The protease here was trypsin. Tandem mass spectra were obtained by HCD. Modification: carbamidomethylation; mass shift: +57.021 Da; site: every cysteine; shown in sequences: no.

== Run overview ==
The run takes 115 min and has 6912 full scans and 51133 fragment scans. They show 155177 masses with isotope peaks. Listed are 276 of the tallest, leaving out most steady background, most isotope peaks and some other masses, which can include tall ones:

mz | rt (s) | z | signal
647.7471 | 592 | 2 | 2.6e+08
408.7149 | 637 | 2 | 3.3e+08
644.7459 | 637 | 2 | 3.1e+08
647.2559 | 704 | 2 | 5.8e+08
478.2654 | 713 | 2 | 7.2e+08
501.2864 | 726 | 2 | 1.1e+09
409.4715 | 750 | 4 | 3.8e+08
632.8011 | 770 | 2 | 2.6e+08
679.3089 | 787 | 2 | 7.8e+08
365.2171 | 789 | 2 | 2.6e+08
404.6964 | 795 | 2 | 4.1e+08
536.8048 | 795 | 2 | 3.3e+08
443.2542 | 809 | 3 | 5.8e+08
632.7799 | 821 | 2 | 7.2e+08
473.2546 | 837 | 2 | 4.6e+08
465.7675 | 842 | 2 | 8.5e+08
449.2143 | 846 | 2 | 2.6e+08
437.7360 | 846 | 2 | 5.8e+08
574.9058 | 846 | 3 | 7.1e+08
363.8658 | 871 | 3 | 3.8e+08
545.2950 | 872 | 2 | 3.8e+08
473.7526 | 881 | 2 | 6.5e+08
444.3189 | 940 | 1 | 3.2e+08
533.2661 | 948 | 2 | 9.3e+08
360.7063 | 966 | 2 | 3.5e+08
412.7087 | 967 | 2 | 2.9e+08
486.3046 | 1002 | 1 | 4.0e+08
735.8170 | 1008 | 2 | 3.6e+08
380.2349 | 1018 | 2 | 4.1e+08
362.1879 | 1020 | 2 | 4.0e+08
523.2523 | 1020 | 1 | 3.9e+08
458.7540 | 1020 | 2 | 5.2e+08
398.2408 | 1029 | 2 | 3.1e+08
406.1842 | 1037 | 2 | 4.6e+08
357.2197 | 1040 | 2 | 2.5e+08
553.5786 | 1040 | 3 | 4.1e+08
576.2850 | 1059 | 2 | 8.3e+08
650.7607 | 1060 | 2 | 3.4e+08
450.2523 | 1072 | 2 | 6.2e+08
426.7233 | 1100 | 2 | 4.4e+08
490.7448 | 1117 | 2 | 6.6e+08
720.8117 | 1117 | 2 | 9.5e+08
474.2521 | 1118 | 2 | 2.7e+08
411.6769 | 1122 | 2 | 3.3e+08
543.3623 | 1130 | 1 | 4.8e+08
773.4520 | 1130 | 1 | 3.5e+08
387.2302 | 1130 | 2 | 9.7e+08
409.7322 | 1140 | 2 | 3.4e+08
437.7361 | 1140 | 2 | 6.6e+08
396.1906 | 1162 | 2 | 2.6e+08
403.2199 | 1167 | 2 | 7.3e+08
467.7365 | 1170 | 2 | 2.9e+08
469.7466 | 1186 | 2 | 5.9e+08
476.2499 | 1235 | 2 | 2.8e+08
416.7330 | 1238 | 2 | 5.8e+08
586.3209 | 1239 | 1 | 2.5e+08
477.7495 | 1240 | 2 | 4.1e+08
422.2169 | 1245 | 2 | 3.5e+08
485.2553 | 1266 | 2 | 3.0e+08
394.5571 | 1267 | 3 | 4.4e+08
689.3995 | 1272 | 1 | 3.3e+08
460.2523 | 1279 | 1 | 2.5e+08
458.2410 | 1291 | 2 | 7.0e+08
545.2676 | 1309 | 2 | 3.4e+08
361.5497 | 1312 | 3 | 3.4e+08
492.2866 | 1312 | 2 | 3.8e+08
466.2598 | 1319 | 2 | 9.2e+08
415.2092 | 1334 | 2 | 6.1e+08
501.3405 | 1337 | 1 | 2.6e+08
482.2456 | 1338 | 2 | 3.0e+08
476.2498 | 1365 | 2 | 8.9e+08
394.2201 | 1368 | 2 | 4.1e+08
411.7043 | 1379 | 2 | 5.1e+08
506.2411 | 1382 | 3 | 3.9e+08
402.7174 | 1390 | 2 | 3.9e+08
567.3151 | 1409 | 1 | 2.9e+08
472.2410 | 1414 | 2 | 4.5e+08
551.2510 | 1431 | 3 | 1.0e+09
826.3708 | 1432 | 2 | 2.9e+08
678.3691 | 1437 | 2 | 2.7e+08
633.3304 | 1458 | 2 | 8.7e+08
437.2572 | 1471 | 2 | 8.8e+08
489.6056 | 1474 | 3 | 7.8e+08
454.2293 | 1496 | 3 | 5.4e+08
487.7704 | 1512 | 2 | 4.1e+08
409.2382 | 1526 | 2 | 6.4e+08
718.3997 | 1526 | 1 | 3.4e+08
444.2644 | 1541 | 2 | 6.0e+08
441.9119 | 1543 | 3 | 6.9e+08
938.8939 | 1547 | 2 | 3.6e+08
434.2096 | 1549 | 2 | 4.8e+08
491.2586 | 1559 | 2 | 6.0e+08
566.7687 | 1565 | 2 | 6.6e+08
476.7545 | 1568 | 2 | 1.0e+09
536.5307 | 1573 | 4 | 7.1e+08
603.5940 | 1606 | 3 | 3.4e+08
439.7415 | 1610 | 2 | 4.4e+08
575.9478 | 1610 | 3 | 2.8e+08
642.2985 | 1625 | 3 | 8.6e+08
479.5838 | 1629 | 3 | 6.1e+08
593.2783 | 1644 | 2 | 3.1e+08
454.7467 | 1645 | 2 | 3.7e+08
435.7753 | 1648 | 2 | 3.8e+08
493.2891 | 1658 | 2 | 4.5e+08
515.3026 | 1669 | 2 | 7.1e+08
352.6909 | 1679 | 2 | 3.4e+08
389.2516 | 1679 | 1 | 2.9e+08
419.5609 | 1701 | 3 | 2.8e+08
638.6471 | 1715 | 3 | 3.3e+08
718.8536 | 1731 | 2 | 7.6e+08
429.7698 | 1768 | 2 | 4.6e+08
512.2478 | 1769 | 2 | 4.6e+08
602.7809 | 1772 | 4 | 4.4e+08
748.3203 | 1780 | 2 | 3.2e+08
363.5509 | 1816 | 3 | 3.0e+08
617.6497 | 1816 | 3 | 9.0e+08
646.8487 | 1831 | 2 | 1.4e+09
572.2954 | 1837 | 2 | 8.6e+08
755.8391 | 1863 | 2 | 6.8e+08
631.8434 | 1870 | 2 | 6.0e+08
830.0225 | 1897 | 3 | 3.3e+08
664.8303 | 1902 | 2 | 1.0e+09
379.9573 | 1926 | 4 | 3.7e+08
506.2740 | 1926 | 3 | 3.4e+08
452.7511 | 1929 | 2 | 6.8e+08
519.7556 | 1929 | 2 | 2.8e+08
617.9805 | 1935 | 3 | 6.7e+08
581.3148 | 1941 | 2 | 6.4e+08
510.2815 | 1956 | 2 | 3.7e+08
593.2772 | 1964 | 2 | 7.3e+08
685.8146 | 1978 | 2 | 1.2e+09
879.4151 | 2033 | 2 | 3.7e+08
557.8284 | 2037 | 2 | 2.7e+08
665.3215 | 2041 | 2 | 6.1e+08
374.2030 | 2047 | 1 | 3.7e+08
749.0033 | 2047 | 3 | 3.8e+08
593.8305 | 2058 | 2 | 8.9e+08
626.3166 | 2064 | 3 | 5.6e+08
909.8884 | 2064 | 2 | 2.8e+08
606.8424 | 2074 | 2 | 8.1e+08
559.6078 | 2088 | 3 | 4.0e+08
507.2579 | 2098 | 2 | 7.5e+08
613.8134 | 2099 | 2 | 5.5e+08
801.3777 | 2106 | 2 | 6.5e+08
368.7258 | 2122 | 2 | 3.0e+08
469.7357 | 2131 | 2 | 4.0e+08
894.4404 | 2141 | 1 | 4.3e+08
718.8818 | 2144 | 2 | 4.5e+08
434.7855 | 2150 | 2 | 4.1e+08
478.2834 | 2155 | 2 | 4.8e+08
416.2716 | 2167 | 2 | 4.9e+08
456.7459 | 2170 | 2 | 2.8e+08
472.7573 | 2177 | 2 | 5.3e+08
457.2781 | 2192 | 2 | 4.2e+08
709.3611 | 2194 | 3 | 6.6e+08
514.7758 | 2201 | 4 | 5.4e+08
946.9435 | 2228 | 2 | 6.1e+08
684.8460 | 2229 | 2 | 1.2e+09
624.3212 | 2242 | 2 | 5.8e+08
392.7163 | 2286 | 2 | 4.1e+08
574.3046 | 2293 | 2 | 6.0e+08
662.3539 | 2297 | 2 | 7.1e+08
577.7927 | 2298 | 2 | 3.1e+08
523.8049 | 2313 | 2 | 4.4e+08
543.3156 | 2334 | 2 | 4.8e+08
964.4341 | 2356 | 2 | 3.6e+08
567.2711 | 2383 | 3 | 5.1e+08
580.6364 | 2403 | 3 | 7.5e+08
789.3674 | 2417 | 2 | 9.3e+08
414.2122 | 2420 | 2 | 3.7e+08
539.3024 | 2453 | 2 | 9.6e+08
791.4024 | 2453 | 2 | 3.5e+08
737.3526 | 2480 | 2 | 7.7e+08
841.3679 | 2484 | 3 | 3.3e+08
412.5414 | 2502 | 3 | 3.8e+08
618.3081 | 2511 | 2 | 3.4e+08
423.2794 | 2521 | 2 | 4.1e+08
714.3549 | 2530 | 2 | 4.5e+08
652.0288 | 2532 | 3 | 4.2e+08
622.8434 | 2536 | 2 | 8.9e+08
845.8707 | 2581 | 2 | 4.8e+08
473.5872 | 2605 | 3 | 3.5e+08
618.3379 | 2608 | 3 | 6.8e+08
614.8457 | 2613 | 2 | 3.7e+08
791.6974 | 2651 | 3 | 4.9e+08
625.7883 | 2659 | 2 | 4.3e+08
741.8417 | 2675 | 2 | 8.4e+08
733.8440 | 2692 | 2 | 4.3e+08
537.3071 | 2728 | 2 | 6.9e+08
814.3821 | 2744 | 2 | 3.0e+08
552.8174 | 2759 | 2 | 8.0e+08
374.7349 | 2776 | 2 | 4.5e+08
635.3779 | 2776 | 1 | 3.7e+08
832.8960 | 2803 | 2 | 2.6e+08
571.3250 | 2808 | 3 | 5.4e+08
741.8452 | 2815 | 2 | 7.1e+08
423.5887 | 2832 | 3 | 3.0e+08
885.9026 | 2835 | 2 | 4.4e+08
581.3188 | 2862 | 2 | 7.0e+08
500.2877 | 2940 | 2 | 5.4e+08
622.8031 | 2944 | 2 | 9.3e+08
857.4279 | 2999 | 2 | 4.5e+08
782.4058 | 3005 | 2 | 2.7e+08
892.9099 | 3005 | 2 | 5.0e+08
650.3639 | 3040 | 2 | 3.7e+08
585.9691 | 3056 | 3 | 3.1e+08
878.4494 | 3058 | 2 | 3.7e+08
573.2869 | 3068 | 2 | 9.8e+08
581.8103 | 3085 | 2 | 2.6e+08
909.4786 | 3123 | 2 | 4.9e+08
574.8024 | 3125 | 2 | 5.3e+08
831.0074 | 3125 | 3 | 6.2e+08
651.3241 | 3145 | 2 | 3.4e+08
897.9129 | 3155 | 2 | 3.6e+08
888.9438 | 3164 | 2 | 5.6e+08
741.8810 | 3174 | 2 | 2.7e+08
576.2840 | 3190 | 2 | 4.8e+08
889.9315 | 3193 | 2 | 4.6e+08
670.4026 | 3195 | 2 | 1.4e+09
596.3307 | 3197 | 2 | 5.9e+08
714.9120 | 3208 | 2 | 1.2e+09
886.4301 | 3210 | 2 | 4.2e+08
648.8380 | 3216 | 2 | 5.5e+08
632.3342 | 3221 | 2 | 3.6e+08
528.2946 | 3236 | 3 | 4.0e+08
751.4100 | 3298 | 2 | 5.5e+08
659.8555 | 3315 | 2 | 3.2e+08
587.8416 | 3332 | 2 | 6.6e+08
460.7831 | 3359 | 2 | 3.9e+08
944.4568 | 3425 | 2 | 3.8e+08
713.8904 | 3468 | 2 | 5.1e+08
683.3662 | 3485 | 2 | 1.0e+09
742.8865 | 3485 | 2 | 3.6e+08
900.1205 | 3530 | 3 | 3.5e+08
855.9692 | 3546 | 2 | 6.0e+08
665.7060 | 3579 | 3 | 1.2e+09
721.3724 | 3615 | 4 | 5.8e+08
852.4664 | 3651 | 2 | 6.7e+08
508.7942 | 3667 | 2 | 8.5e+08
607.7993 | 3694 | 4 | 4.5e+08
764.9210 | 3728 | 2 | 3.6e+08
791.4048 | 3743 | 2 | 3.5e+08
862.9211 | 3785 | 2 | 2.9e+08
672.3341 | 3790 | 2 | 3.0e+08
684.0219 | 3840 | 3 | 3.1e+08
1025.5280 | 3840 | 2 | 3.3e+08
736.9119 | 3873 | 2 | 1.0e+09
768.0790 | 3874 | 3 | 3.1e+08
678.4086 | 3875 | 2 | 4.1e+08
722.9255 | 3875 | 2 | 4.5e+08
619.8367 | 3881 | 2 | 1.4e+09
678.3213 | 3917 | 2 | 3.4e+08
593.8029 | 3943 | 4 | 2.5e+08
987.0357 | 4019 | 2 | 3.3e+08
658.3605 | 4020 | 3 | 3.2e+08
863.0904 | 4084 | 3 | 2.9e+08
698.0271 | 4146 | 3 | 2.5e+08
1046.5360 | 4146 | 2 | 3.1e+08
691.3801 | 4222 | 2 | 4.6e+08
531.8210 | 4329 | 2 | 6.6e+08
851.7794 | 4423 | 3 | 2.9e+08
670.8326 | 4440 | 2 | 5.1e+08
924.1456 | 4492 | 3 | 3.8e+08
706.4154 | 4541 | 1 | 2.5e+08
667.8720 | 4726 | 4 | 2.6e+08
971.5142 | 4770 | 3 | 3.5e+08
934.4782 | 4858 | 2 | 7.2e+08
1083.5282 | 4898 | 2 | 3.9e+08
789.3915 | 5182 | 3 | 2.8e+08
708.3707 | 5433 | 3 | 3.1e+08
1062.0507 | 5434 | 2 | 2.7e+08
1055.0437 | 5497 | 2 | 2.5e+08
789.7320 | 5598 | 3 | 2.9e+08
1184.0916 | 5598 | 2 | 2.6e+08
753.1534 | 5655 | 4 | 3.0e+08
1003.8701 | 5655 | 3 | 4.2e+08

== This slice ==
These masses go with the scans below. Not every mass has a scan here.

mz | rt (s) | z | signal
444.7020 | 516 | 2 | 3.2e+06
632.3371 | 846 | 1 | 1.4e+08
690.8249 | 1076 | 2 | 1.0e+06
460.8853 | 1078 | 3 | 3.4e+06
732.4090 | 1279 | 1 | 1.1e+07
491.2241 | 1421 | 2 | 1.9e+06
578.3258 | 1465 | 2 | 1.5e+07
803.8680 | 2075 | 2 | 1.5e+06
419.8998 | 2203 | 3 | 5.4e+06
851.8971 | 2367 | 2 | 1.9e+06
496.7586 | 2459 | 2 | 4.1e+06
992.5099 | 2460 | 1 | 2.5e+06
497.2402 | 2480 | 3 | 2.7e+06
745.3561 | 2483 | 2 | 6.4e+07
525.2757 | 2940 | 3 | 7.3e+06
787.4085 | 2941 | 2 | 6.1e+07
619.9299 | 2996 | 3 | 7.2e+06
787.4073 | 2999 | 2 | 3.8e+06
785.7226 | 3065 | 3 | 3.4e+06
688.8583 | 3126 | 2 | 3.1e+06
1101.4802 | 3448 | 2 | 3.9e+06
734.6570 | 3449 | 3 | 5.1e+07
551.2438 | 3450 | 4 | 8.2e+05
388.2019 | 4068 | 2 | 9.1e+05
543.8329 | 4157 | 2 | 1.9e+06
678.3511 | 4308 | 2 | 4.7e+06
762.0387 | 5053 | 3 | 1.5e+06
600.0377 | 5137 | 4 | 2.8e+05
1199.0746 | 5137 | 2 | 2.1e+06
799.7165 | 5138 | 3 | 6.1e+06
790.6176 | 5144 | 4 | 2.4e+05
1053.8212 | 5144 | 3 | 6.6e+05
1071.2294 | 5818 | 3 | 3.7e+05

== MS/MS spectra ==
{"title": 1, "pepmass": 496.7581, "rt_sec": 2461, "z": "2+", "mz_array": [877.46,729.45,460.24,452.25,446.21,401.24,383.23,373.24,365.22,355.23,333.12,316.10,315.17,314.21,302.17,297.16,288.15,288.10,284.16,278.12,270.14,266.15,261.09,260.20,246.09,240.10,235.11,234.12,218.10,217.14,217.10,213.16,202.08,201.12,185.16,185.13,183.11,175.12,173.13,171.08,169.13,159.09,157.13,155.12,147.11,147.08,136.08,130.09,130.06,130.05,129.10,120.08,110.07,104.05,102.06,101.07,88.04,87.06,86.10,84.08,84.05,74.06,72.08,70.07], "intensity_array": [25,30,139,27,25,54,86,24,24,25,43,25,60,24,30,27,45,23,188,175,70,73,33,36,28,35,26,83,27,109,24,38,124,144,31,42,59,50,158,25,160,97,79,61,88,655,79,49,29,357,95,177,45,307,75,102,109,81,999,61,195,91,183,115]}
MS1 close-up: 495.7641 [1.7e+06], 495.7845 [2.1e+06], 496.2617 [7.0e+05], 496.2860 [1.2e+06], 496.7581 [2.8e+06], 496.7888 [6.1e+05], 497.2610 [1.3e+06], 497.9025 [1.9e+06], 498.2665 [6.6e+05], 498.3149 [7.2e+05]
Peak annotations: 72.08 = immonium V, 74.06 = immonium T, 84.05 = immonium Q-NH3, 86.10 = immonium L/I, 87.06 = immonium N, 101.07 = immonium Q, 104.05 = immonium M, 130.05 = y1-NH3, 147.08 = y1, 173.13 = a2, 183.11 = b2-H2O, 185.16 = internal VL-CO, 201.12 = b2, 202.08 = internal SN, 213.16 = internal VL, 218.10 = internal NM-CO, 246.09 = internal NM, 261.09 = y2-NH3, 270.14 = internal STV-H2O, 278.12 = y2, 284.16 = b3-H2O, 288.15 = internal STV, 297.16 = internal LSN-H2O, 302.17 = b3, 314.21 = internal TVL, 315.17 = internal LSN, 333.12 = internal SNM, 383.23 = b4-H2O, 401.24 = b4, 446.21 = internal LSNM
Assignment: LSTVLSNMQ
Est. probability: 0.99
Lower-ranked matches: nothing close

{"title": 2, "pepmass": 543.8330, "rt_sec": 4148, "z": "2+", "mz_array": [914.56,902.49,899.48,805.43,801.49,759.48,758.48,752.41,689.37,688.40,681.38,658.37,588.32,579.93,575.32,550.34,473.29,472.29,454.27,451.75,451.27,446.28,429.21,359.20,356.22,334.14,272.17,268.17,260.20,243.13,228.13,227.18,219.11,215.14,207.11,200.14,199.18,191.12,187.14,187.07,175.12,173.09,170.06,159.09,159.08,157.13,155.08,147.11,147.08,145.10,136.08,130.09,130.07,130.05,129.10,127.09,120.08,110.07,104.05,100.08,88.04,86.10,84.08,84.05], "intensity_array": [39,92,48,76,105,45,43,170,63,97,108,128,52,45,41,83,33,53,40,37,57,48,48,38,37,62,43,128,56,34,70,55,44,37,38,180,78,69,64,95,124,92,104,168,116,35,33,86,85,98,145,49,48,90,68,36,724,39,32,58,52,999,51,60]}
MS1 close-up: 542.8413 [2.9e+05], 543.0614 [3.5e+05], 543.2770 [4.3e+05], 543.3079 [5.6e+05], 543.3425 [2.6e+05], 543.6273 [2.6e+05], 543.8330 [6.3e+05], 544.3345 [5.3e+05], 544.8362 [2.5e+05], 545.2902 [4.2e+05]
Peak annotations: 84.05 = immonium E-H2O, 84.08 = immonium K-NH3, 86.10 = immonium L/I, 129.10 = y1-H2O, 130.09 = y1-NH3, 145.10 = a2, 147.11 = y1, 155.08 = b2-H2O, 159.09 = immonium W, 173.09 = b2, 260.20 = y2, 268.17 = b3-H2O, 356.22 = internal LLE, 429.21 = internal LEW, 446.28 = y3, 575.32 = y4, 688.40 = y5, 801.49 = y6, 914.56 = y7
Assignment: ATLLLEWIK
Est. probability: 0.99
Lower-ranked matches: nothing close

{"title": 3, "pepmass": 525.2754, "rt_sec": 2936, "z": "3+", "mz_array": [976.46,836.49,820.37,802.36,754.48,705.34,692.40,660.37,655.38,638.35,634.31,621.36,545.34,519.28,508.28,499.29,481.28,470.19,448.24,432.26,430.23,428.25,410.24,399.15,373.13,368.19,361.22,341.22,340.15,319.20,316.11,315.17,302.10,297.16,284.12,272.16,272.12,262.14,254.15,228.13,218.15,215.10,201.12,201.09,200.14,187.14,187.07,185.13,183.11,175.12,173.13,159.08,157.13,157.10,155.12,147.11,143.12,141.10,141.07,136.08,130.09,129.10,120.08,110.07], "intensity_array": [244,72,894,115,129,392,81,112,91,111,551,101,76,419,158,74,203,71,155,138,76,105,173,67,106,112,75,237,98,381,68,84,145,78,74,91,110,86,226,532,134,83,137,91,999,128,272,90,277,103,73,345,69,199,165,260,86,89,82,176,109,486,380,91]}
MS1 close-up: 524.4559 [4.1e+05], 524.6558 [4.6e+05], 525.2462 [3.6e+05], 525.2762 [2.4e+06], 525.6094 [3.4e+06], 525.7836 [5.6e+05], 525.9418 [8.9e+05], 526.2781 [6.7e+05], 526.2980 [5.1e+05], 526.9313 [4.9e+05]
Peak annotations: 129.10 = y1-H2O, 130.09 = y1-NH3, 141.07 = internal SA-H2O, 147.11 = y1, 157.10 = internal VG, 159.08 = internal SA, 187.07 = internal DA, 200.14 = a2, 201.09 = internal AE, 201.12 = y2-NH3, 215.10 = internal VD, 218.15 = y2, 228.13 = b2, 254.15 = internal LSA-H2O, 272.12 = internal GVD, 272.16 = internal LSA, 302.10 = internal DAD, 315.17 = internal SAVG, 316.11 = internal DAE, 319.20 = y3, 341.22 = b3, 373.13 = internal DADA, 410.24 = b4-H2O, 428.25 = b4, 430.23 = y4-H2O, 448.24 = y4, 481.28 = b5-H2O, 499.29 = b5, 519.28 = y5, 634.31 = y6, 638.35 = b7-NH3, 655.38 = b7, 705.34 = y7, 802.36 = y8-H2O, 820.37 = y8, 976.46 = y10
Assignment: NILSAVGVDADAETAK
Est. probability: 0.99
Lower-ranked matches: nothing close

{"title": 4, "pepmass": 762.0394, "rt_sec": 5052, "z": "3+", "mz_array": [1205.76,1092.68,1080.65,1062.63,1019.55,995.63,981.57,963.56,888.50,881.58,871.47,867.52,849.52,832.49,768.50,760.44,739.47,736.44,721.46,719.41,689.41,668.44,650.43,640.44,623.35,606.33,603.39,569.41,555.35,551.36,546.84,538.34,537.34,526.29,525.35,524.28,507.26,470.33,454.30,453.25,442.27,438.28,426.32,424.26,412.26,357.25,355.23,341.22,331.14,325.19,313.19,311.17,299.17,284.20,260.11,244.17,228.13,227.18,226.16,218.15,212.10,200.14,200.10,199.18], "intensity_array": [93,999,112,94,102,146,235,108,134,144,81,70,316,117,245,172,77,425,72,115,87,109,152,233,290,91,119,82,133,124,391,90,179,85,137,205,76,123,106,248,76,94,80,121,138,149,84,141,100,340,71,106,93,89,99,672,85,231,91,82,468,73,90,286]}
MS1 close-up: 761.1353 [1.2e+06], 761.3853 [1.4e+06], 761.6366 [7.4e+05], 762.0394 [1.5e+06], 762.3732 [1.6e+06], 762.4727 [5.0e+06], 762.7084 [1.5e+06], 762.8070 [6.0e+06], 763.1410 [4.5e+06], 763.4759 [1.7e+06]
Peak annotations: 200.14 = y2-H2O, 218.15 = y2, 689.41 = y6, 760.44 = y7, 871.47 = y8-NH3, 888.50 = y8, 1019.55 = y9
Assignment: TSGFNEQSVSEVMQAMQVLAK
Est. probability: 0.90
Lower-ranked matches: nothing close
Another precursor seems to contribute: LLAGVTIAQGGVLPNIQAVLLPK (3+, m/z 762.47): 227.18 = b2, 244.17 = y2, 355.23 = b4, 357.25 = y3, 454.30 = b5, 470.33 = y4, 555.35 = b6, 640.44 = y6, 668.44 = b7, 739.47 = b8, 768.50 = y7, 881.58 = y8, 981.57 = b11, 995.63 = y9, 1080.65 = b12, 1092.68 = y10, 1205.76 = y11

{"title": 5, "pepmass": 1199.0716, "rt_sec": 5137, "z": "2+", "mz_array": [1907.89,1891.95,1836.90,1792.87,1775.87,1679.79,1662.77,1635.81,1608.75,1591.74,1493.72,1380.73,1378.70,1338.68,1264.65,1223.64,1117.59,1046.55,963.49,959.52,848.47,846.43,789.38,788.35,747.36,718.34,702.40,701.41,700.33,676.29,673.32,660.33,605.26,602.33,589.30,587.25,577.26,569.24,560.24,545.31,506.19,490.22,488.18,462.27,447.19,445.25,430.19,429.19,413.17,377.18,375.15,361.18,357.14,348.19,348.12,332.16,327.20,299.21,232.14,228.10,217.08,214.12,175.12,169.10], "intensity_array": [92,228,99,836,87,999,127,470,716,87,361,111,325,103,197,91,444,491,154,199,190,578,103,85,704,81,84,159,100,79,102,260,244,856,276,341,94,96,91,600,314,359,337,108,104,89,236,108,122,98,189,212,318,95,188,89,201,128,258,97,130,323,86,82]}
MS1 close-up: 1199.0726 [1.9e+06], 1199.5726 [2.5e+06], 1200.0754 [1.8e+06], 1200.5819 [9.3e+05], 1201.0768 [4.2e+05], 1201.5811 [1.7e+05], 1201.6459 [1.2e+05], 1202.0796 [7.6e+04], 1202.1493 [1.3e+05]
Peak annotations: 175.12 = y1, 217.08 = internal SE, 228.10 = b3-H2O, 232.14 = y2, 348.12 = internal SEM, 357.14 = b4-H2O, 361.18 = y3, 375.15 = b4, 447.19 = internal SEMV, 488.18 = b5-H2O, 506.19 = b5, 577.26 = a6, 587.25 = b6-H2O, 589.30 = y5, 605.26 = b6, 660.33 = y6, 700.33 = b7-H2O, 718.34 = b7, 747.36 = y7, 789.38 = b8, 846.43 = y8, 959.52 = y9, 1046.55 = y10, 1117.59 = y11, 1264.65 = y12, 1378.70 = y13, 1493.72 = y14, 1591.74 = y15-NH3, 1608.75 = y15, 1662.77 = y16-NH3, 1679.79 = y16, 1792.87 = y17, 1891.95 = y18, 1907.89 = b19
Assignment: SASEMVLADDNFASIVSAVEEGR
Est. probability: 0.99
Lower-ranked matches: nothing close
Another precursor seems to contribute: AAALYASNPEADFLDFVGPPFGK (2+, m/z 1199.10): 214.12 = b3, 327.20 = b4, 545.31 = y5, 602.33 = y6, 848.47 = y8, 963.49 = y9, 1223.64 = y11, 1338.68 = y12, 1635.81 = y15

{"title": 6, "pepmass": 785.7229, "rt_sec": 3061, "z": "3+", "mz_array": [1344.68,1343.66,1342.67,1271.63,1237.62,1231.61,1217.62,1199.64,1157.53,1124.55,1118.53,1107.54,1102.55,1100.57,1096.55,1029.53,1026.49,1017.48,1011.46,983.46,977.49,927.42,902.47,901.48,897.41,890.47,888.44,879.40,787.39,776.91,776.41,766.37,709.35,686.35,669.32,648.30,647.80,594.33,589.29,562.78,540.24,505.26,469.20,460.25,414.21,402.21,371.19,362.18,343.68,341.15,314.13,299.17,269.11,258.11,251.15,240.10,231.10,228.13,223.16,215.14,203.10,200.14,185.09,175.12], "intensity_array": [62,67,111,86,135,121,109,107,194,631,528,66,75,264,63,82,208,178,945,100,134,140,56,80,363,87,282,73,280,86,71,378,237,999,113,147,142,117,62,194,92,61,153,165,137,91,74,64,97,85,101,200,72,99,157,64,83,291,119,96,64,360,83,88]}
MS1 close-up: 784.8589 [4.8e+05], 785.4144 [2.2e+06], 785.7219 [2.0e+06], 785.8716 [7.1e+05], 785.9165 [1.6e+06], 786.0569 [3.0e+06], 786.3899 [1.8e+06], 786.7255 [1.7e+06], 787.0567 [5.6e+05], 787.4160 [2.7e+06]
Peak annotations: 185.09 = internal TT-H2O, 200.14 = y2-H2O, 203.10 = internal TT, 215.14 = internal TL, 223.16 = a2, 231.10 = internal ET, 251.15 = b2, 341.15 = internal PEN, 343.68 = y6^2, 362.18 = b3-H2O, 460.25 = y4, 469.20 = internal PENQ, 540.24 = internal PENQA, 562.78 = b10^2, 589.29 = y5, 594.33 = b5, 669.32 = y6-NH3, 686.35 = y6, 709.35 = b6, 766.37 = b7, 787.39 = y7, 879.40 = b8-H2O, 888.44 = y8, 897.41 = b8, 983.46 = a9, 1011.46 = b9, 1017.48 = y9, 1096.55 = a10, 1118.53 = y10, 1124.55 = b10, 1231.61 = y11, 1237.62 = b11
Assignment: HLETLDGMNIITETTPENQAK
Est. probability: 0.99
Lower-ranked matches: nothing close
Another precursor seems to contribute: NIAFFSTNAVEGTAK (2+, m/z 785.40): 228.13 = b2, 299.17 = b3, 505.26 = y5, 977.49 = y10, 1271.63 = y12, 1342.67 = y13

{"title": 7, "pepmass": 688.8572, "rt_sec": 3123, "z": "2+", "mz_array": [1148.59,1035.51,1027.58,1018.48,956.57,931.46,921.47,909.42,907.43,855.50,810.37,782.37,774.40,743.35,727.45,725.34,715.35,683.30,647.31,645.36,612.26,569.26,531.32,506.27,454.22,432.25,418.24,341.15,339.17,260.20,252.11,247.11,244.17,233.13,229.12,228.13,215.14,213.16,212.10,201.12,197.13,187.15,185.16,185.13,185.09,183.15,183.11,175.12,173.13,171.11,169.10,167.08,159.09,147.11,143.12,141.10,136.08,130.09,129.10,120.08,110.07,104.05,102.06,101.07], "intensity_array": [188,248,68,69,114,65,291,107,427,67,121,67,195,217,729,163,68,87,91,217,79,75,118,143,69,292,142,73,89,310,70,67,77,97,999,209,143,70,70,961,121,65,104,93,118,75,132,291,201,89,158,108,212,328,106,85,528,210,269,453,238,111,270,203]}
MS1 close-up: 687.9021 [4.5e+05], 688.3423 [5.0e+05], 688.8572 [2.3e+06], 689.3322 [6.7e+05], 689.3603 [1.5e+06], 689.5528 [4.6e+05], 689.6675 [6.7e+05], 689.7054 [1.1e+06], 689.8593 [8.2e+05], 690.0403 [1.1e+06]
Peak annotations: 102.06 = immonium E, 120.08 = immonium F, 129.10 = y1-H2O, 130.09 = y1-NH3, 147.11 = y1, 201.12 = a2, 229.12 = b2, 260.20 = y2, 432.25 = y4, 531.32 = y5, 645.36 = y6, 774.40 = y7, 921.47 = y8, 1018.48 = y9-NH3, 1035.51 = y9, 1148.59 = y10
Assignment: VELNFENVGDIK
Est. probability: 0.99
Lower-ranked matches: nothing close

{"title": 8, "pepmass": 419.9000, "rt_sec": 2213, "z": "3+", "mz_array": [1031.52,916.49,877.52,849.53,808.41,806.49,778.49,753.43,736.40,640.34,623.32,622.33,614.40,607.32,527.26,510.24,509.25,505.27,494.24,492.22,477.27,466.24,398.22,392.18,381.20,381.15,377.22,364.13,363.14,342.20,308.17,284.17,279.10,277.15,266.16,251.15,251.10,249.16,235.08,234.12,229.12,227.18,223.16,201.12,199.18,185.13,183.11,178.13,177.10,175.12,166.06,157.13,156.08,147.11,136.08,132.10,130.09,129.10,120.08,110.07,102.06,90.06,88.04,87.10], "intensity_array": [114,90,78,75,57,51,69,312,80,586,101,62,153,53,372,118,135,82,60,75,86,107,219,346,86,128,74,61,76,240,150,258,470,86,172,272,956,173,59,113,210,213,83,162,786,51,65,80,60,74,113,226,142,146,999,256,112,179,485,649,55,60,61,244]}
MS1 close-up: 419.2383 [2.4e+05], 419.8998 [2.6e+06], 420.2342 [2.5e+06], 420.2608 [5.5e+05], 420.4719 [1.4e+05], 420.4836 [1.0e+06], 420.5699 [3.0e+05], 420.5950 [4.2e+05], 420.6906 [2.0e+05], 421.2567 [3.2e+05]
Peak annotations: 88.04 = immonium D, 102.06 = immonium E, 110.07 = immonium H, 129.10 = y1-H2O, 130.09 = y1-NH3, 136.08 = immonium Y, 147.11 = y1, 199.18 = a2, 201.12 = internal ID-CO, 227.18 = b2, 229.12 = internal ID, 249.16 = internal YL-CO, 251.10 = internal DY-CO, 266.16 = y2-H2O, 277.15 = internal YL, 279.10 = internal DY, 284.17 = y2, 342.20 = b3, 377.22 = y6^2, 392.18 = internal IDY, 398.22 = y3, 477.27 = a4, 494.24 = internal IENH, 505.27 = b4, 509.25 = y4-H2O, 510.24 = y4-NH3, 527.26 = y4, 622.33 = y5-H2O, 623.32 = y5-NH3, 640.34 = y5, 736.40 = y6-NH3, 753.43 = y6, 916.49 = y7, 1031.52 = y8
Assignment: IIDYLIENHK
Est. probability: 0.99
Lower-ranked matches: nothing close

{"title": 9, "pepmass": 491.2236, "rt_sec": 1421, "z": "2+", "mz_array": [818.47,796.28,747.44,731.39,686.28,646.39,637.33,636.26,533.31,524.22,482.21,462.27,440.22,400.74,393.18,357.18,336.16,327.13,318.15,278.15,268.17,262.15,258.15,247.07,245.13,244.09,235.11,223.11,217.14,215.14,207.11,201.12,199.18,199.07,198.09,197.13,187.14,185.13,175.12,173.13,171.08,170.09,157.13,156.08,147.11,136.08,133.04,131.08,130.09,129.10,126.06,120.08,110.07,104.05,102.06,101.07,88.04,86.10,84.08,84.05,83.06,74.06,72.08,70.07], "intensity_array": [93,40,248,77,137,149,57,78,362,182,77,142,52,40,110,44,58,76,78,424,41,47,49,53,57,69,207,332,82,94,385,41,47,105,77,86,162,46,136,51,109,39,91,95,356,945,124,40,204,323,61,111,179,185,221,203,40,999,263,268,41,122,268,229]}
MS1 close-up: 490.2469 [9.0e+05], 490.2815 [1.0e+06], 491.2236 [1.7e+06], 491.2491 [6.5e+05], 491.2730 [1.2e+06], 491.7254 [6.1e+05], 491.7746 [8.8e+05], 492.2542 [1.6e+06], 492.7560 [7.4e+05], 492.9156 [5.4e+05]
Peak annotations: 84.05 = immonium E-H2O, 84.08 = immonium K-NH3, 86.10 = immonium L/I, 88.04 = immonium D, 101.07 = a1, 102.06 = immonium E, 104.05 = immonium M, 129.10 = y1-H2O, 130.09 = y1-NH3, 147.11 = y1, 198.09 = b2-H2O, 199.07 = b2-NH3, 278.15 = y2, 327.13 = b3-H2O, 393.18 = y3, 440.22 = b4-H2O, 482.21 = parent-H2O^2, 524.22 = y4, 686.28 = b6-H2O
Assignment: QSEIMDMK
Est. probability: 0.99
Lower-ranked matches: nothing close
Another precursor seems to contribute: YATLATVSR (2+, m/z 491.27): 175.12 = y1, 235.11 = b2, 262.15 = y2, 336.16 = b3, 462.27 = y4, 533.31 = y5, 646.39 = y6, 747.44 = y7, 818.47 = y8

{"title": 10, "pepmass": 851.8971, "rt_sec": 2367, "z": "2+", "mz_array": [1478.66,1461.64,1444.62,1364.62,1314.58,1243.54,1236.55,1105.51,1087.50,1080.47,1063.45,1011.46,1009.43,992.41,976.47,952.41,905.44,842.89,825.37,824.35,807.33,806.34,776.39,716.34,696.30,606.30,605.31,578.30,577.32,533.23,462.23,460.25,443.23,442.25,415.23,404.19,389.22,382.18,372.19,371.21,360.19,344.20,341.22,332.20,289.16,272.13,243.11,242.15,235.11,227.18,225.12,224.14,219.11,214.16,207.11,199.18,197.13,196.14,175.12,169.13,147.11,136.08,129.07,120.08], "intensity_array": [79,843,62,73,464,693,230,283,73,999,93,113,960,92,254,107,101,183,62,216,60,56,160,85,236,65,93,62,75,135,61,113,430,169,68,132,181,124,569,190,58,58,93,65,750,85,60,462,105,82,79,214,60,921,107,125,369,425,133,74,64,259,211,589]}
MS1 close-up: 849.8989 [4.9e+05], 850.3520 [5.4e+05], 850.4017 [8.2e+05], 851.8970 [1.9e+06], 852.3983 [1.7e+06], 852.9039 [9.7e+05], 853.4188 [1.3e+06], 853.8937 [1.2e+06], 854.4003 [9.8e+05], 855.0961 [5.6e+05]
Peak annotations: 120.08 = immonium F, 129.07 = internal AG, 136.08 = immonium Y, 175.12 = y1, 207.11 = internal AY-CO, 214.16 = a2, 219.11 = internal FA, 224.14 = b2-H2O, 225.12 = b2-NH3, 235.11 = internal AY, 242.15 = b2, 272.13 = y2-NH3, 289.16 = y2, 332.20 = internal IFA, 371.21 = b3-H2O, 372.19 = b3-NH3, 382.18 = internal FAY, 389.22 = b3, 404.19 = y3, 442.25 = b4-H2O, 443.23 = b4-NH3, 460.25 = b4, 533.23 = y4, 605.31 = b5-H2O, 606.30 = b5-NH3, 696.30 = y5, 806.34 = y6-H2O, 807.33 = y6-NH3, 824.35 = y6, 842.89 = parent-H2O^2, 952.41 = y7, 992.41 = y8-NH3, 1009.43 = y8, 1063.45 = y9-NH3, 1080.47 = y9, 1243.54 = y10, 1314.58 = y11, 1444.62 = y12-NH3, 1461.64 = y12
Assignment: QIFAYAGQQYEDNR
Est. probability: 0.99
Lower-ranked matches: nothing close

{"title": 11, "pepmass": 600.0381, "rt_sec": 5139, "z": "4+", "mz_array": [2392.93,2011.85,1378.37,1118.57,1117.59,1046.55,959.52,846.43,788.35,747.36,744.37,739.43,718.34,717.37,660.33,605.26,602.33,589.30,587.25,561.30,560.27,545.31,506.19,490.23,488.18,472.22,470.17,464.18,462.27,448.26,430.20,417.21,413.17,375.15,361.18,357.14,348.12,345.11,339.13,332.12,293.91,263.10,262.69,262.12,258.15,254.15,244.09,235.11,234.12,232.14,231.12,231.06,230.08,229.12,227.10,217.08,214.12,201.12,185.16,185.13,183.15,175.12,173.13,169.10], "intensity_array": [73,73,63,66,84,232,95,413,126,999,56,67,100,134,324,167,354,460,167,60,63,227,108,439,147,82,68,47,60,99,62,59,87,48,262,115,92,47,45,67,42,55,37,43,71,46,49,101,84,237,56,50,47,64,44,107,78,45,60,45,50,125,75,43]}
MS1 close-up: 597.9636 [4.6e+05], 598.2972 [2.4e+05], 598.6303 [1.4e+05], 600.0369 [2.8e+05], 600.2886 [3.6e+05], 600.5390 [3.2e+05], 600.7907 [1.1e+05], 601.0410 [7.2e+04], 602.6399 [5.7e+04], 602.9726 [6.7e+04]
The same neutral mass as scan 5, at another charge and at about the same time. Recurring here: scan 5's y3, y5, y6, y7, y8, y9, y10 and y11.
Peak annotations: 173.13 = internal SI-CO, 175.12 = y1, 185.13 = internal LA, 201.12 = internal SI, 217.08 = internal SE, 229.12 = internal VE, 230.08 = internal DN, 231.06 = internal DD, 231.12 = internal MV, 232.14 = y2, 234.12 = internal NF-CO, 258.15 = internal VSA, 262.12 = internal NF, 348.12 = internal SEM, 357.14 = b4-H2O, 361.18 = y3, 375.15 = b4, 472.22 = y4-H2O, 488.18 = b5-H2O, 490.23 = y4, 506.19 = b5, 587.25 = b6-H2O, 589.30 = y5, 605.26 = b6, 660.33 = y6, 718.34 = b7, 747.36 = y7, 846.43 = y8, 959.52 = y9, 1046.55 = y10, 1117.59 = y11
Assignment: SASEMVLADDNFASIVSAVEEGR
Est. probability: 0.99
Lower-ranked matches: nothing close

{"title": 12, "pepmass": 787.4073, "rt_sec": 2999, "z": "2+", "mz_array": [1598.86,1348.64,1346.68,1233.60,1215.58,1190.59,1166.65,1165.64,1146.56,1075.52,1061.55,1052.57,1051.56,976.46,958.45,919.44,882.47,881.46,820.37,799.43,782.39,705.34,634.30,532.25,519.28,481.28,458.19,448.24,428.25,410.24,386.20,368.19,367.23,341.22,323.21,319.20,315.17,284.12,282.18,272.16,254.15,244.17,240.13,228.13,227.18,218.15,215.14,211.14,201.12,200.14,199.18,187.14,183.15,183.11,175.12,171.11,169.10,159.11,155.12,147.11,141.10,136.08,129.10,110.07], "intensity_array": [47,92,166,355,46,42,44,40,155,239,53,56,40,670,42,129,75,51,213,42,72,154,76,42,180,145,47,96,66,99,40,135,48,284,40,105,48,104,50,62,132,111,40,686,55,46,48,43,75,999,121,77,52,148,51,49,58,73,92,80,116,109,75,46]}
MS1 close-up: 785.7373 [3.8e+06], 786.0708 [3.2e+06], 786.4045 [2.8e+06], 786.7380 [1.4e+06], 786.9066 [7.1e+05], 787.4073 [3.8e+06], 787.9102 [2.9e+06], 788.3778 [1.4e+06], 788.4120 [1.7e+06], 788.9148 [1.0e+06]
Same neutral mass as scan 3, at another charge. Recurring here: that scan's y2, y3, y4, y5, y6, y7, y8 and y10.
Peak annotations: 129.10 = y1-H2O, 147.11 = y1, 171.11 = internal AV, 199.18 = internal IL-CO, 200.14 = a2, 201.12 = y2-NH3, 218.15 = y2, 227.18 = internal IL, 228.13 = b2, 254.15 = internal LSA-H2O, 272.16 = internal LSA, 315.17 = internal SAVG, 319.20 = y3, 323.21 = b3-H2O, 341.22 = b3, 410.24 = b4-H2O, 428.25 = b4, 448.24 = y4, 481.28 = b5-H2O, 519.28 = y5, 634.30 = y6, 705.34 = y7, 820.37 = y8, 919.44 = y9, 958.45 = y10-H2O, 976.46 = y10, 1075.52 = y11, 1146.56 = y12, 1215.58 = y13-H2O, 1233.60 = y13, 1346.68 = y14
Assignment: NILSAVGVDADAETAK
Est. probability: 0.99
Lower-ranked matches: nothing close

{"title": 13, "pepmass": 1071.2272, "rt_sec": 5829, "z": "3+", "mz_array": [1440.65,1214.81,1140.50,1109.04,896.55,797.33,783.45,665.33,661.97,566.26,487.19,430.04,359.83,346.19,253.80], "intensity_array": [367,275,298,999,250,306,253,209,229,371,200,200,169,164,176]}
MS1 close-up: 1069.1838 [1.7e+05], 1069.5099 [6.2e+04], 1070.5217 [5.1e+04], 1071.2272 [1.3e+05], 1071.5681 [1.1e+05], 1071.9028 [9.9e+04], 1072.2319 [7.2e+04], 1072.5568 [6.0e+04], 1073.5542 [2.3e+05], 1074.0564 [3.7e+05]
Peak annotations: 566.26 = internal PPQNE, 665.33 = internal PPQNEV, 783.45 = b8, 797.33 = y7, 896.55 = b9, 1109.04 = y20^2, 1140.50 = y10
Assignment: LGGLDTLIIVPPQNEVLGEIIETSGEDFDK
Est. probability: 0.60
Lower-ranked matches: nothing close

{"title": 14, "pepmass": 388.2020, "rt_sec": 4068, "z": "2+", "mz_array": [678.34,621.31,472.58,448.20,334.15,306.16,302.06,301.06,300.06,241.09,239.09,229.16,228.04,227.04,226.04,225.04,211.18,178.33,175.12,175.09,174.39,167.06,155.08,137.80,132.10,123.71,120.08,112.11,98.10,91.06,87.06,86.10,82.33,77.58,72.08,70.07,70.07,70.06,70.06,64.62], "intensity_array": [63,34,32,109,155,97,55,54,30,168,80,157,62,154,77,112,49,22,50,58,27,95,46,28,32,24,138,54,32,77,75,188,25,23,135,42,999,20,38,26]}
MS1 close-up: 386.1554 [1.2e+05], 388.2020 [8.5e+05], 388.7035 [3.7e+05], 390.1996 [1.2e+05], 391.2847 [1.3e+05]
Peak annotations: 70.07 = immonium P, 86.10 = immonium L/I, 155.08 = b2, 175.12 = y1, 306.16 = y2, 678.34 = y6
Assignment: PGLMAMR
Est. probability: 0.50
Lower-ranked matches: nothing close

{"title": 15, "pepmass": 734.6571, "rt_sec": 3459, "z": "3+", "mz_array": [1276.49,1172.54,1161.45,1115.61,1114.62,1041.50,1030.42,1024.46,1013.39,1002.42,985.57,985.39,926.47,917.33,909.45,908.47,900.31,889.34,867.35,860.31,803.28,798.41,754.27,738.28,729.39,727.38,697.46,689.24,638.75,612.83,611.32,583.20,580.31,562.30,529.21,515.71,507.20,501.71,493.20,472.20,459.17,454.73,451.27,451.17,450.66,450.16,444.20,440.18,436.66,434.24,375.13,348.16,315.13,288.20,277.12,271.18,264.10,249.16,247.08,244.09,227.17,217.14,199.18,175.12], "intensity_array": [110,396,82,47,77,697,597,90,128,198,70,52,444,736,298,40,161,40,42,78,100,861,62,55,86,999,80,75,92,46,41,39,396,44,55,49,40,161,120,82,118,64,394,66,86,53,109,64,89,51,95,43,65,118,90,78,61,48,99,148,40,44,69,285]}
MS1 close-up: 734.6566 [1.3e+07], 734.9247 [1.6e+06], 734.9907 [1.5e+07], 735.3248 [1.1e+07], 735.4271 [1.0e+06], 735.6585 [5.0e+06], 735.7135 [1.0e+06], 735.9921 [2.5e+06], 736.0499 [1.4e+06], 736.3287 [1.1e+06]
Peak annotations: 175.12 = y1, 244.09 = internal DQ, 247.08 = internal MD, 271.18 = y2-NH3, 277.12 = internal FE, 288.20 = y2, 315.13 = internal DQA, 348.16 = internal AFE, 375.13 = internal MDQ, 434.24 = y3-NH3, 440.18 = internal FEY, 444.20 = a4, 450.16 = b9-H2O^2, 450.66 = b9-NH3^2, 451.27 = y3, 454.73 = y7-H2O^2, 459.17 = b9^2, 472.20 = b4, 507.20 = b10-NH3^2, 515.71 = b10^2, 529.21 = b5, 562.30 = y4-H2O, 580.31 = y4, 638.75 = b12^2, 689.24 = b6, 727.38 = y5, 798.41 = y6, 803.28 = b7, 860.31 = b8, 867.35 = b16-H2O^2, 889.34 = a9, 900.31 = b9-NH3, 908.47 = y7-H2O, 909.45 = y7-NH3, 917.33 = b9, 926.47 = y7, 1002.42 = a10, 1013.39 = b10-NH3, 1024.46 = y8-NH3, 1030.42 = b10, 1041.50 = y8, 1172.54 = y9, 1276.49 = b12
Assignment: YGNHGCNGGLMDQAFEYIR
Est. probability: 0.99
Lower-ranked matches: nothing close

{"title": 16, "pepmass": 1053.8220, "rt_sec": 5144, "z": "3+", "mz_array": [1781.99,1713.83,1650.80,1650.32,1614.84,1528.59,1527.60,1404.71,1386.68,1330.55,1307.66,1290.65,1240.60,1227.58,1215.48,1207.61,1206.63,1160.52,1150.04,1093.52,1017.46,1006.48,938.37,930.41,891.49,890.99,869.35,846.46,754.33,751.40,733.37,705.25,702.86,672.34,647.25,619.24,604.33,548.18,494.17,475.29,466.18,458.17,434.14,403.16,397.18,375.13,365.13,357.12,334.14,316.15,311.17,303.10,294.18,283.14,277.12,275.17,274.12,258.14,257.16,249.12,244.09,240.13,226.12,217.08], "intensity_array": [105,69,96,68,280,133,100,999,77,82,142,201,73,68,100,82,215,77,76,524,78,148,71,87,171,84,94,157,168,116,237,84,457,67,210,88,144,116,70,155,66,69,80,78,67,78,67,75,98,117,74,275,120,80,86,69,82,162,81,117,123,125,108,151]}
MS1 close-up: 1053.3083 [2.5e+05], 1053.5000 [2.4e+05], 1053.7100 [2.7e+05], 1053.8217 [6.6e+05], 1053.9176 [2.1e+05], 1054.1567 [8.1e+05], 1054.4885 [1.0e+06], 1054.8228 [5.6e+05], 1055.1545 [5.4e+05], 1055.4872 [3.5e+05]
Peak annotations: 217.08 = internal ES, 244.09 = internal QD, 249.12 = a2, 257.16 = y2-H2O, 258.14 = y2-NH3, 274.12 = internal CI, 275.17 = y2, 277.12 = b2, 316.15 = internal IDS, 334.14 = b3, 365.13 = internal GCF, 375.13 = internal MQD, 403.16 = internal CIE, 466.18 = a4, 475.29 = y4, 494.17 = b4, 604.33 = y5, 672.34 = internal PTLSCI, 702.86 = y12^2, 733.37 = y6, 754.33 = b6, 846.46 = y7, 869.35 = b7, 938.37 = b8-H2O, 1006.48 = y8, 1093.52 = y9, 1215.48 = b10, 1307.66 = y11, 1404.71 = y12, 1527.60 = b13-H2O, 1528.59 = b13-H2O isotope, 1614.84 = y14
Assignment: FEGCFIDSMQDQSPLPTLSCIEESLQK
Est. probability: 0.99
Lower-ranked matches: nothing close

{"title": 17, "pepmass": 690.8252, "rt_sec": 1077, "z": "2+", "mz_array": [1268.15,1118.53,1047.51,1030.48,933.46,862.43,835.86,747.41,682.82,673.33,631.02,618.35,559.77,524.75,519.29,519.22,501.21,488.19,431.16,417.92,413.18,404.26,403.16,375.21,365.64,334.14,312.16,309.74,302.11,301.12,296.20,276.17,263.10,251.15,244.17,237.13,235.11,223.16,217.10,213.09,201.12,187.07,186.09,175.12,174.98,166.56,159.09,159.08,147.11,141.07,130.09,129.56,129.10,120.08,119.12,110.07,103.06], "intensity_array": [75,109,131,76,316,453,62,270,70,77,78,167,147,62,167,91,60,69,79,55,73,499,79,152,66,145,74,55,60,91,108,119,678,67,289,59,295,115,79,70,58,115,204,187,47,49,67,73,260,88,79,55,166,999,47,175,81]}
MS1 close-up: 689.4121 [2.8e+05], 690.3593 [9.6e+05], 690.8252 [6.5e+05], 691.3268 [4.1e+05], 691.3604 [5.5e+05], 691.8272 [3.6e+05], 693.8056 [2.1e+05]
Peak annotations: 120.08 = immonium F, 129.10 = y1-H2O, 130.09 = y1-NH3, 147.11 = y1, 159.08 = internal DA-CO, 186.09 = internal AN, 187.07 = internal DA, 235.11 = a2, 263.10 = b2, 301.12 = internal DAN, 334.14 = b3, 404.26 = y3, 431.16 = b4-NH3, 501.21 = b5-H2O, 519.22 = b5, 519.29 = y4, 559.77 = y10^2, 618.35 = y5, 747.41 = y6, 862.43 = y7, 933.46 = y8, 1030.48 = y9-NH3, 1047.51 = y9, 1118.53 = y10
Assignment: FDANADEVDTRK
Est. probability: 0.99
Lower-ranked matches: nothing close

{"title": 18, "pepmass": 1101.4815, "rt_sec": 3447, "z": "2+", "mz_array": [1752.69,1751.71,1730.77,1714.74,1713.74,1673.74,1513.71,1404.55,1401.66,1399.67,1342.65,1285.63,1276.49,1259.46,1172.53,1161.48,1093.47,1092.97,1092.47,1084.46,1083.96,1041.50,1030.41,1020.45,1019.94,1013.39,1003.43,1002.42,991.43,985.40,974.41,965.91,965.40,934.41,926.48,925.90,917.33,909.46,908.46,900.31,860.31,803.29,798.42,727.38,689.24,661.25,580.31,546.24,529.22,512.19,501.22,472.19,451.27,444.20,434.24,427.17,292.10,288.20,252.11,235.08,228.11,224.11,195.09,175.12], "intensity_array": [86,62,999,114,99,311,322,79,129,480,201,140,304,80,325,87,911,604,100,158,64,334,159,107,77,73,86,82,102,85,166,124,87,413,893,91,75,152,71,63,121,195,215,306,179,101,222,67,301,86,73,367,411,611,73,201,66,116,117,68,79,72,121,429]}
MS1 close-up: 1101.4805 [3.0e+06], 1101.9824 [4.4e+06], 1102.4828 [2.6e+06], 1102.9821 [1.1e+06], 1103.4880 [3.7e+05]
The same neutral mass as scan 15, in a different charge state and at about the same time. Recurring here: that scan's y2, y3, y4, y5, y6, y7, y8 and y9.
Peak annotations: 175.12 = y1, 195.09 = internal HG, 224.11 = internal NH-CO, 252.11 = internal NH, 288.20 = y2, 434.24 = y3-NH3, 444.20 = a4, 451.27 = y3, 472.19 = b4, 501.22 = a5, 512.19 = b5-NH3, 529.22 = b5, 580.31 = y4, 661.25 = a6, 689.24 = b6, 727.38 = y5, 798.42 = y6, 803.29 = b7, 860.31 = b8, 900.31 = b9-NH3, 908.46 = y7-H2O, 909.46 = y7-NH3, 917.33 = b9, 925.90 = y16-NH3^2, 926.48 = y7, 934.41 = y16^2, 991.43 = y17^2, 1002.42 = a10, 1003.43 = a10 isotope, 1013.39 = b10-NH3, 1019.94 = y18^2, 1020.45 = y18^2 isotope, 1030.41 = b10, 1041.50 = y8, 1092.47 = parent-H2O^2, 1092.97 = parent-NH3^2, 1093.47 = parent-NH3^2 isotope, 1172.53 = y9, 1259.46 = b12-NH3, 1276.49 = b12, 1285.63 = y10, 1342.65 = y11, 1399.67 = y12, 1404.55 = b13, 1513.71 = y13, 1673.74 = y14, 1713.74 = y15-NH3, 1714.74 = y15-NH3 isotope, 1730.77 = y15, 1751.71 = b16
Assignment: YGNHGCNGGLMDQAFEYIR
Est. probability: 0.99
Lower-ranked matches: nothing close

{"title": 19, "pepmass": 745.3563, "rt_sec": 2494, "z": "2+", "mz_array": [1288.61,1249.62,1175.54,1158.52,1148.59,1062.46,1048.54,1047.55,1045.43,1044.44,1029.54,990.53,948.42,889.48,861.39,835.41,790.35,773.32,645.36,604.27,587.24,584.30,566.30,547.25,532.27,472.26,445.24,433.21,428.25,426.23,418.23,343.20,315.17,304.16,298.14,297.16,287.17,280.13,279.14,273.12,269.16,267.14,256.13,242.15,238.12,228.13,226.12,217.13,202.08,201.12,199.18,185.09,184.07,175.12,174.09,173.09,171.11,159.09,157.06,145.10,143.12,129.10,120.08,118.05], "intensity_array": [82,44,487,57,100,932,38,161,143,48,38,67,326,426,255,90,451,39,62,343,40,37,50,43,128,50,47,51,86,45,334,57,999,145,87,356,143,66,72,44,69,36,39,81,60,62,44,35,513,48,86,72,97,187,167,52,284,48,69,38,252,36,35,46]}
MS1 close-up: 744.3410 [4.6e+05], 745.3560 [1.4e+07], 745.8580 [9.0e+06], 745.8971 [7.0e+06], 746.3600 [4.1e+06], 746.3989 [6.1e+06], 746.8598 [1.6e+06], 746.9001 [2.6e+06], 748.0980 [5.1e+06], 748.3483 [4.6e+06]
Peak annotations: 159.09 = immonium W, 174.09 = a2, 175.12 = y1, 184.07 = b2-H2O, 201.12 = internal SL, 202.08 = b2, 228.13 = internal IN, 273.12 = internal NSA, 287.17 = a3, 297.16 = b3-H2O, 304.16 = y2, 315.17 = b3, 428.25 = b4, 433.21 = y3, 547.25 = y4, 587.24 = y5-NH3, 604.27 = y5, 773.32 = y6-NH3, 790.35 = y6, 861.39 = y7, 948.42 = y8, 1045.43 = y9-NH3, 1062.46 = y9, 1158.52 = y10-NH3, 1175.54 = y10
Assignment: NSLINSAWGNEER
Est. probability: 0.99
Lower-ranked matches: nothing close
Another precursor seems to contribute: GIATTGTPFLNPSSK (2+, m/z 745.90): 171.11 = b2, 242.15 = b3, 343.20 = b4, 418.23 = y4, 532.27 = y5, 645.36 = y6, 889.48 = y8, 990.53 = y9, 1047.55 = y10, 1148.59 = y11

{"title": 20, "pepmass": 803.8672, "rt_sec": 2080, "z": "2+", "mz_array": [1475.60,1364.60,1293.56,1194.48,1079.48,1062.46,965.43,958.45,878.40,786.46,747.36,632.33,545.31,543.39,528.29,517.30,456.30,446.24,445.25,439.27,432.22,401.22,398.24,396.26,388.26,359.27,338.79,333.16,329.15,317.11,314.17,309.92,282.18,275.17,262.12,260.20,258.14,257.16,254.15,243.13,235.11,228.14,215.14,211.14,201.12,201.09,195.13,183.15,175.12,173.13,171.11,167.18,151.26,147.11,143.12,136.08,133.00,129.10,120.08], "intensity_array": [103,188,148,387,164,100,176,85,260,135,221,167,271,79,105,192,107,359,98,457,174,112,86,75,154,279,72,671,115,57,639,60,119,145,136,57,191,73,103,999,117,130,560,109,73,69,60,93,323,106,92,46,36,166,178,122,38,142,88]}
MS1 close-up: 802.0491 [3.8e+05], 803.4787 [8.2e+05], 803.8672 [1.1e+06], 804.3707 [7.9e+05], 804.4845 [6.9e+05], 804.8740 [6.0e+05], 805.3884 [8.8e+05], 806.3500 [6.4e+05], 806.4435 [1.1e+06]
Peak annotations: 129.10 = y1-H2O, 143.12 = internal AV-CO, 147.11 = y1, 171.11 = internal AV, 201.09 = internal EA, 215.14 = a2, 243.13 = b2, 257.16 = y2-H2O, 258.14 = y2-NH3, 275.17 = y2, 314.17 = b3, 317.11 = internal DNS, 329.15 = internal VDN, 388.26 = y3, 517.30 = y4, 632.33 = y5, 747.36 = y6, 878.40 = y7, 965.43 = y8, 1079.48 = y9, 1293.56 = y11, 1364.60 = y12
Assignment: IEAVDNSMDDELQK
Est. probability: 0.99
Lower-ranked matches: nothing close

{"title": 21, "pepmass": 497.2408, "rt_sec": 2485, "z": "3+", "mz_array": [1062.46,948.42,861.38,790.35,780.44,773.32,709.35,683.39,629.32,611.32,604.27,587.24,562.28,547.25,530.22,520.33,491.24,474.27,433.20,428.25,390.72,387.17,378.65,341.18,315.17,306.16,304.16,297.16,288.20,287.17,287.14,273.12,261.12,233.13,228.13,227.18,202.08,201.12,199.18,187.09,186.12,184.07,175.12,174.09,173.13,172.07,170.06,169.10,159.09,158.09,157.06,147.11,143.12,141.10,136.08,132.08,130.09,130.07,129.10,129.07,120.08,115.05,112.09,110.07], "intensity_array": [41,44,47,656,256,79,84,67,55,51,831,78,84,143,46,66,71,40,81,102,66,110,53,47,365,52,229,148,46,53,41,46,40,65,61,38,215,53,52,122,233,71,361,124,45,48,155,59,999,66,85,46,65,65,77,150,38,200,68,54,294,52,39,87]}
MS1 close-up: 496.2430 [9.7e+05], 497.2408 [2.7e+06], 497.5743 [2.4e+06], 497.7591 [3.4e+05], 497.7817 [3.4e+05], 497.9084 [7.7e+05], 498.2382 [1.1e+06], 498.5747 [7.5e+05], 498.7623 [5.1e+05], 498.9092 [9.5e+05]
The same neutral mass as scan 19, in a different charge state and at about the same time. Recurring here: scan 19's y2, y3, y4, y5, y6, y7, y8 and y9.
Peak annotations: 112.09 = immonium R-NH3, 158.09 = y1-NH3, 159.09 = immonium W, 172.07 = internal GN, 173.13 = internal SL-CO, 174.09 = a2, 175.12 = y1, 184.07 = b2-H2O, 199.18 = internal LI-CO, 201.12 = internal SL, 202.08 = b2, 227.18 = internal LI, 228.13 = internal IN, 273.12 = internal NSA, 287.14 = y2-NH3, 287.17 = a3, 297.16 = b3-H2O, 304.16 = y2, 315.17 = b3, 387.17 = y6-NH3^2, 428.25 = b4, 433.20 = y3, 491.24 = parent-H2O^3, 530.22 = y4-NH3, 547.25 = y4, 587.24 = y5-NH3, 604.27 = y5, 611.32 = b6-H2O, 629.32 = b6, 773.32 = y6-NH3, 790.35 = y6, 861.38 = y7, 948.42 = y8, 1062.46 = y9
Assignment: NSLINSAWGNEER
Est. probability: 0.99
Lower-ranked matches: nothing close

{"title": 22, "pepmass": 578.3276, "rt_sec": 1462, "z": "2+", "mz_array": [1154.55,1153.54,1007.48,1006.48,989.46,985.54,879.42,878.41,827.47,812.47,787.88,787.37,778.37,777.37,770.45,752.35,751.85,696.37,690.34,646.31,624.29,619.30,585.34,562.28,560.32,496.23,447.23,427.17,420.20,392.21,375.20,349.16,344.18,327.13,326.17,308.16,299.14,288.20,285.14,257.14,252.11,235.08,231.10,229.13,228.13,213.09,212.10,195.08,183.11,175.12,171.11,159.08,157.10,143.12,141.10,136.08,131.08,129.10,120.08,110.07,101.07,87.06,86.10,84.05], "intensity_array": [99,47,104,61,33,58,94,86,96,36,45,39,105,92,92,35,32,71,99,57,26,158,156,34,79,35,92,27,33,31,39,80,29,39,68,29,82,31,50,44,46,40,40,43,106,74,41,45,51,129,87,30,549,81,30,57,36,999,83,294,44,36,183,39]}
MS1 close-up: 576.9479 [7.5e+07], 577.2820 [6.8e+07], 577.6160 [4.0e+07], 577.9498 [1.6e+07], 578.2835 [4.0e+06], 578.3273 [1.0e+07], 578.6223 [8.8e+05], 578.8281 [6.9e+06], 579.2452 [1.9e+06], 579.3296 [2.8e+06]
Peak annotations: 86.10 = immonium L/I, 87.06 = immonium N, 143.12 = a2, 171.11 = b2, 175.12 = y1, 228.13 = b3, 447.23 = y4, 560.32 = y5, 770.45 = y7, 827.47 = y8, 985.54 = y10
Assignment: VAGTGPILGNTR
Est. probability: 0.99
Lower-ranked matches: nothing close
Another precursor seems to contribute: GVAPNHFQTSAGNCLR (3+, m/z 576.95): 157.10 = b2, 288.20 = y2, 562.28 = y4, 619.30 = y5, 690.34 = y6, 777.37 = y7, 878.41 = y8, 1006.48 = y9, 1153.54 = y10

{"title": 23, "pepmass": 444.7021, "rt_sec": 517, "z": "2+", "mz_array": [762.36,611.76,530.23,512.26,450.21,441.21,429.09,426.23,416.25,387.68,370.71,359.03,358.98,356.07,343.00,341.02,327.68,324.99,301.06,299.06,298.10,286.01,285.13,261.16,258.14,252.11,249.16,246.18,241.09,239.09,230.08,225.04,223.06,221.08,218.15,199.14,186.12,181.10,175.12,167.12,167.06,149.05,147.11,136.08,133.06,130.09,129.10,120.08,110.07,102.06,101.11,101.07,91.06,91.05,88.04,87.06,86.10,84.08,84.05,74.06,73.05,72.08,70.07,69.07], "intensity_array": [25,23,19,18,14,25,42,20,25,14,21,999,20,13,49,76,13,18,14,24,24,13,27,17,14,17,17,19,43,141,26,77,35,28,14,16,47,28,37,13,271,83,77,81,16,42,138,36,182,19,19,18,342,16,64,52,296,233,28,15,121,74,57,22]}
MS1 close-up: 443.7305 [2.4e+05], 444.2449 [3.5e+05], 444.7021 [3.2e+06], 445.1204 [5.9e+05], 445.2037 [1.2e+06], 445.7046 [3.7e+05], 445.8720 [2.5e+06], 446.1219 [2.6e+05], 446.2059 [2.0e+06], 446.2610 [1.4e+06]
Peak annotations: 84.08 = immonium K-NH3, 87.06 = a1, 88.04 = immonium D, 101.11 = immonium K, 110.07 = immonium H, 120.08 = immonium F, 129.10 = y1-H2O, 130.09 = y1-NH3, 147.11 = y1, 230.08 = b2, 261.16 = y2, 387.68 = y6^2, 512.26 = y4
Assignment: NDFHNNK
Est. probability: 0.75
Lower-ranked matches: nothing close

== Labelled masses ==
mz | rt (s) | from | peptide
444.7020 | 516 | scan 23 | NDFHNNK (uncertain)
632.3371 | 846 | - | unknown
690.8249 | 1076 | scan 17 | FDANADEVDTRK
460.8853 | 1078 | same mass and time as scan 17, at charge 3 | FDANADEVDTRK
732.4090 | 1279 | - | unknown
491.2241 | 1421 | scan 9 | QSEIMDMK
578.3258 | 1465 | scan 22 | VAGTGPILGNTR
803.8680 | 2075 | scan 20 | IEAVDNSMDDELQK
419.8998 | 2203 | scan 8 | IIDYLIENHK
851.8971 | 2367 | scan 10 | QIFAYAGQQYEDNR
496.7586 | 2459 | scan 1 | LSTVLSNMQ
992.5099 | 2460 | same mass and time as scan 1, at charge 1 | LSTVLSNMQ
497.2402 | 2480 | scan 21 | NSLINSAWGNEER
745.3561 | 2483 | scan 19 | NSLINSAWGNEER
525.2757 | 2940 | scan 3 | NILSAVGVDADAETAK
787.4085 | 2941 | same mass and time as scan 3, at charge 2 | NILSAVGVDADAETAK
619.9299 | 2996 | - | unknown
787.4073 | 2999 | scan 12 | NILSAVGVDADAETAK
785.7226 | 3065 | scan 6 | HLETLDGMNIITETTPENQAK
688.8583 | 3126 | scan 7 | VELNFENVGDIK
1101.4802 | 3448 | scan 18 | YGNHGCNGGLMDQAFEYIR
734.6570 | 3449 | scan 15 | YGNHGCNGGLMDQAFEYIR
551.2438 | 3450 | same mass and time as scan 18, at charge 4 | YGNHGCNGGLMDQAFEYIR
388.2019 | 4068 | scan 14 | PGLMAMR (only a guess)
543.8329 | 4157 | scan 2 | ATLLLEWIK
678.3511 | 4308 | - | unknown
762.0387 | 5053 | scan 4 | TSGFNEQSVSEVMQAMQVLAK
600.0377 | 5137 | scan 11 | SASEMVLADDNFASIVSAVEEGR
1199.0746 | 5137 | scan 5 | SASEMVLADDNFASIVSAVEEGR
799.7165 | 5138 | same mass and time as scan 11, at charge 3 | SASEMVLADDNFASIVSAVEEGR
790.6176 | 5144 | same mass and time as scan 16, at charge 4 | FEGCFIDSMQDQSPLPTLSCIEESLQK
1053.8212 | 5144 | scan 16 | FEGCFIDSMQDQSPLPTLSCIEESLQK
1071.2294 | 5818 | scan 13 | LGGLDTLIIVPPQNEVLGEIIETSGEDFDK (uncertain)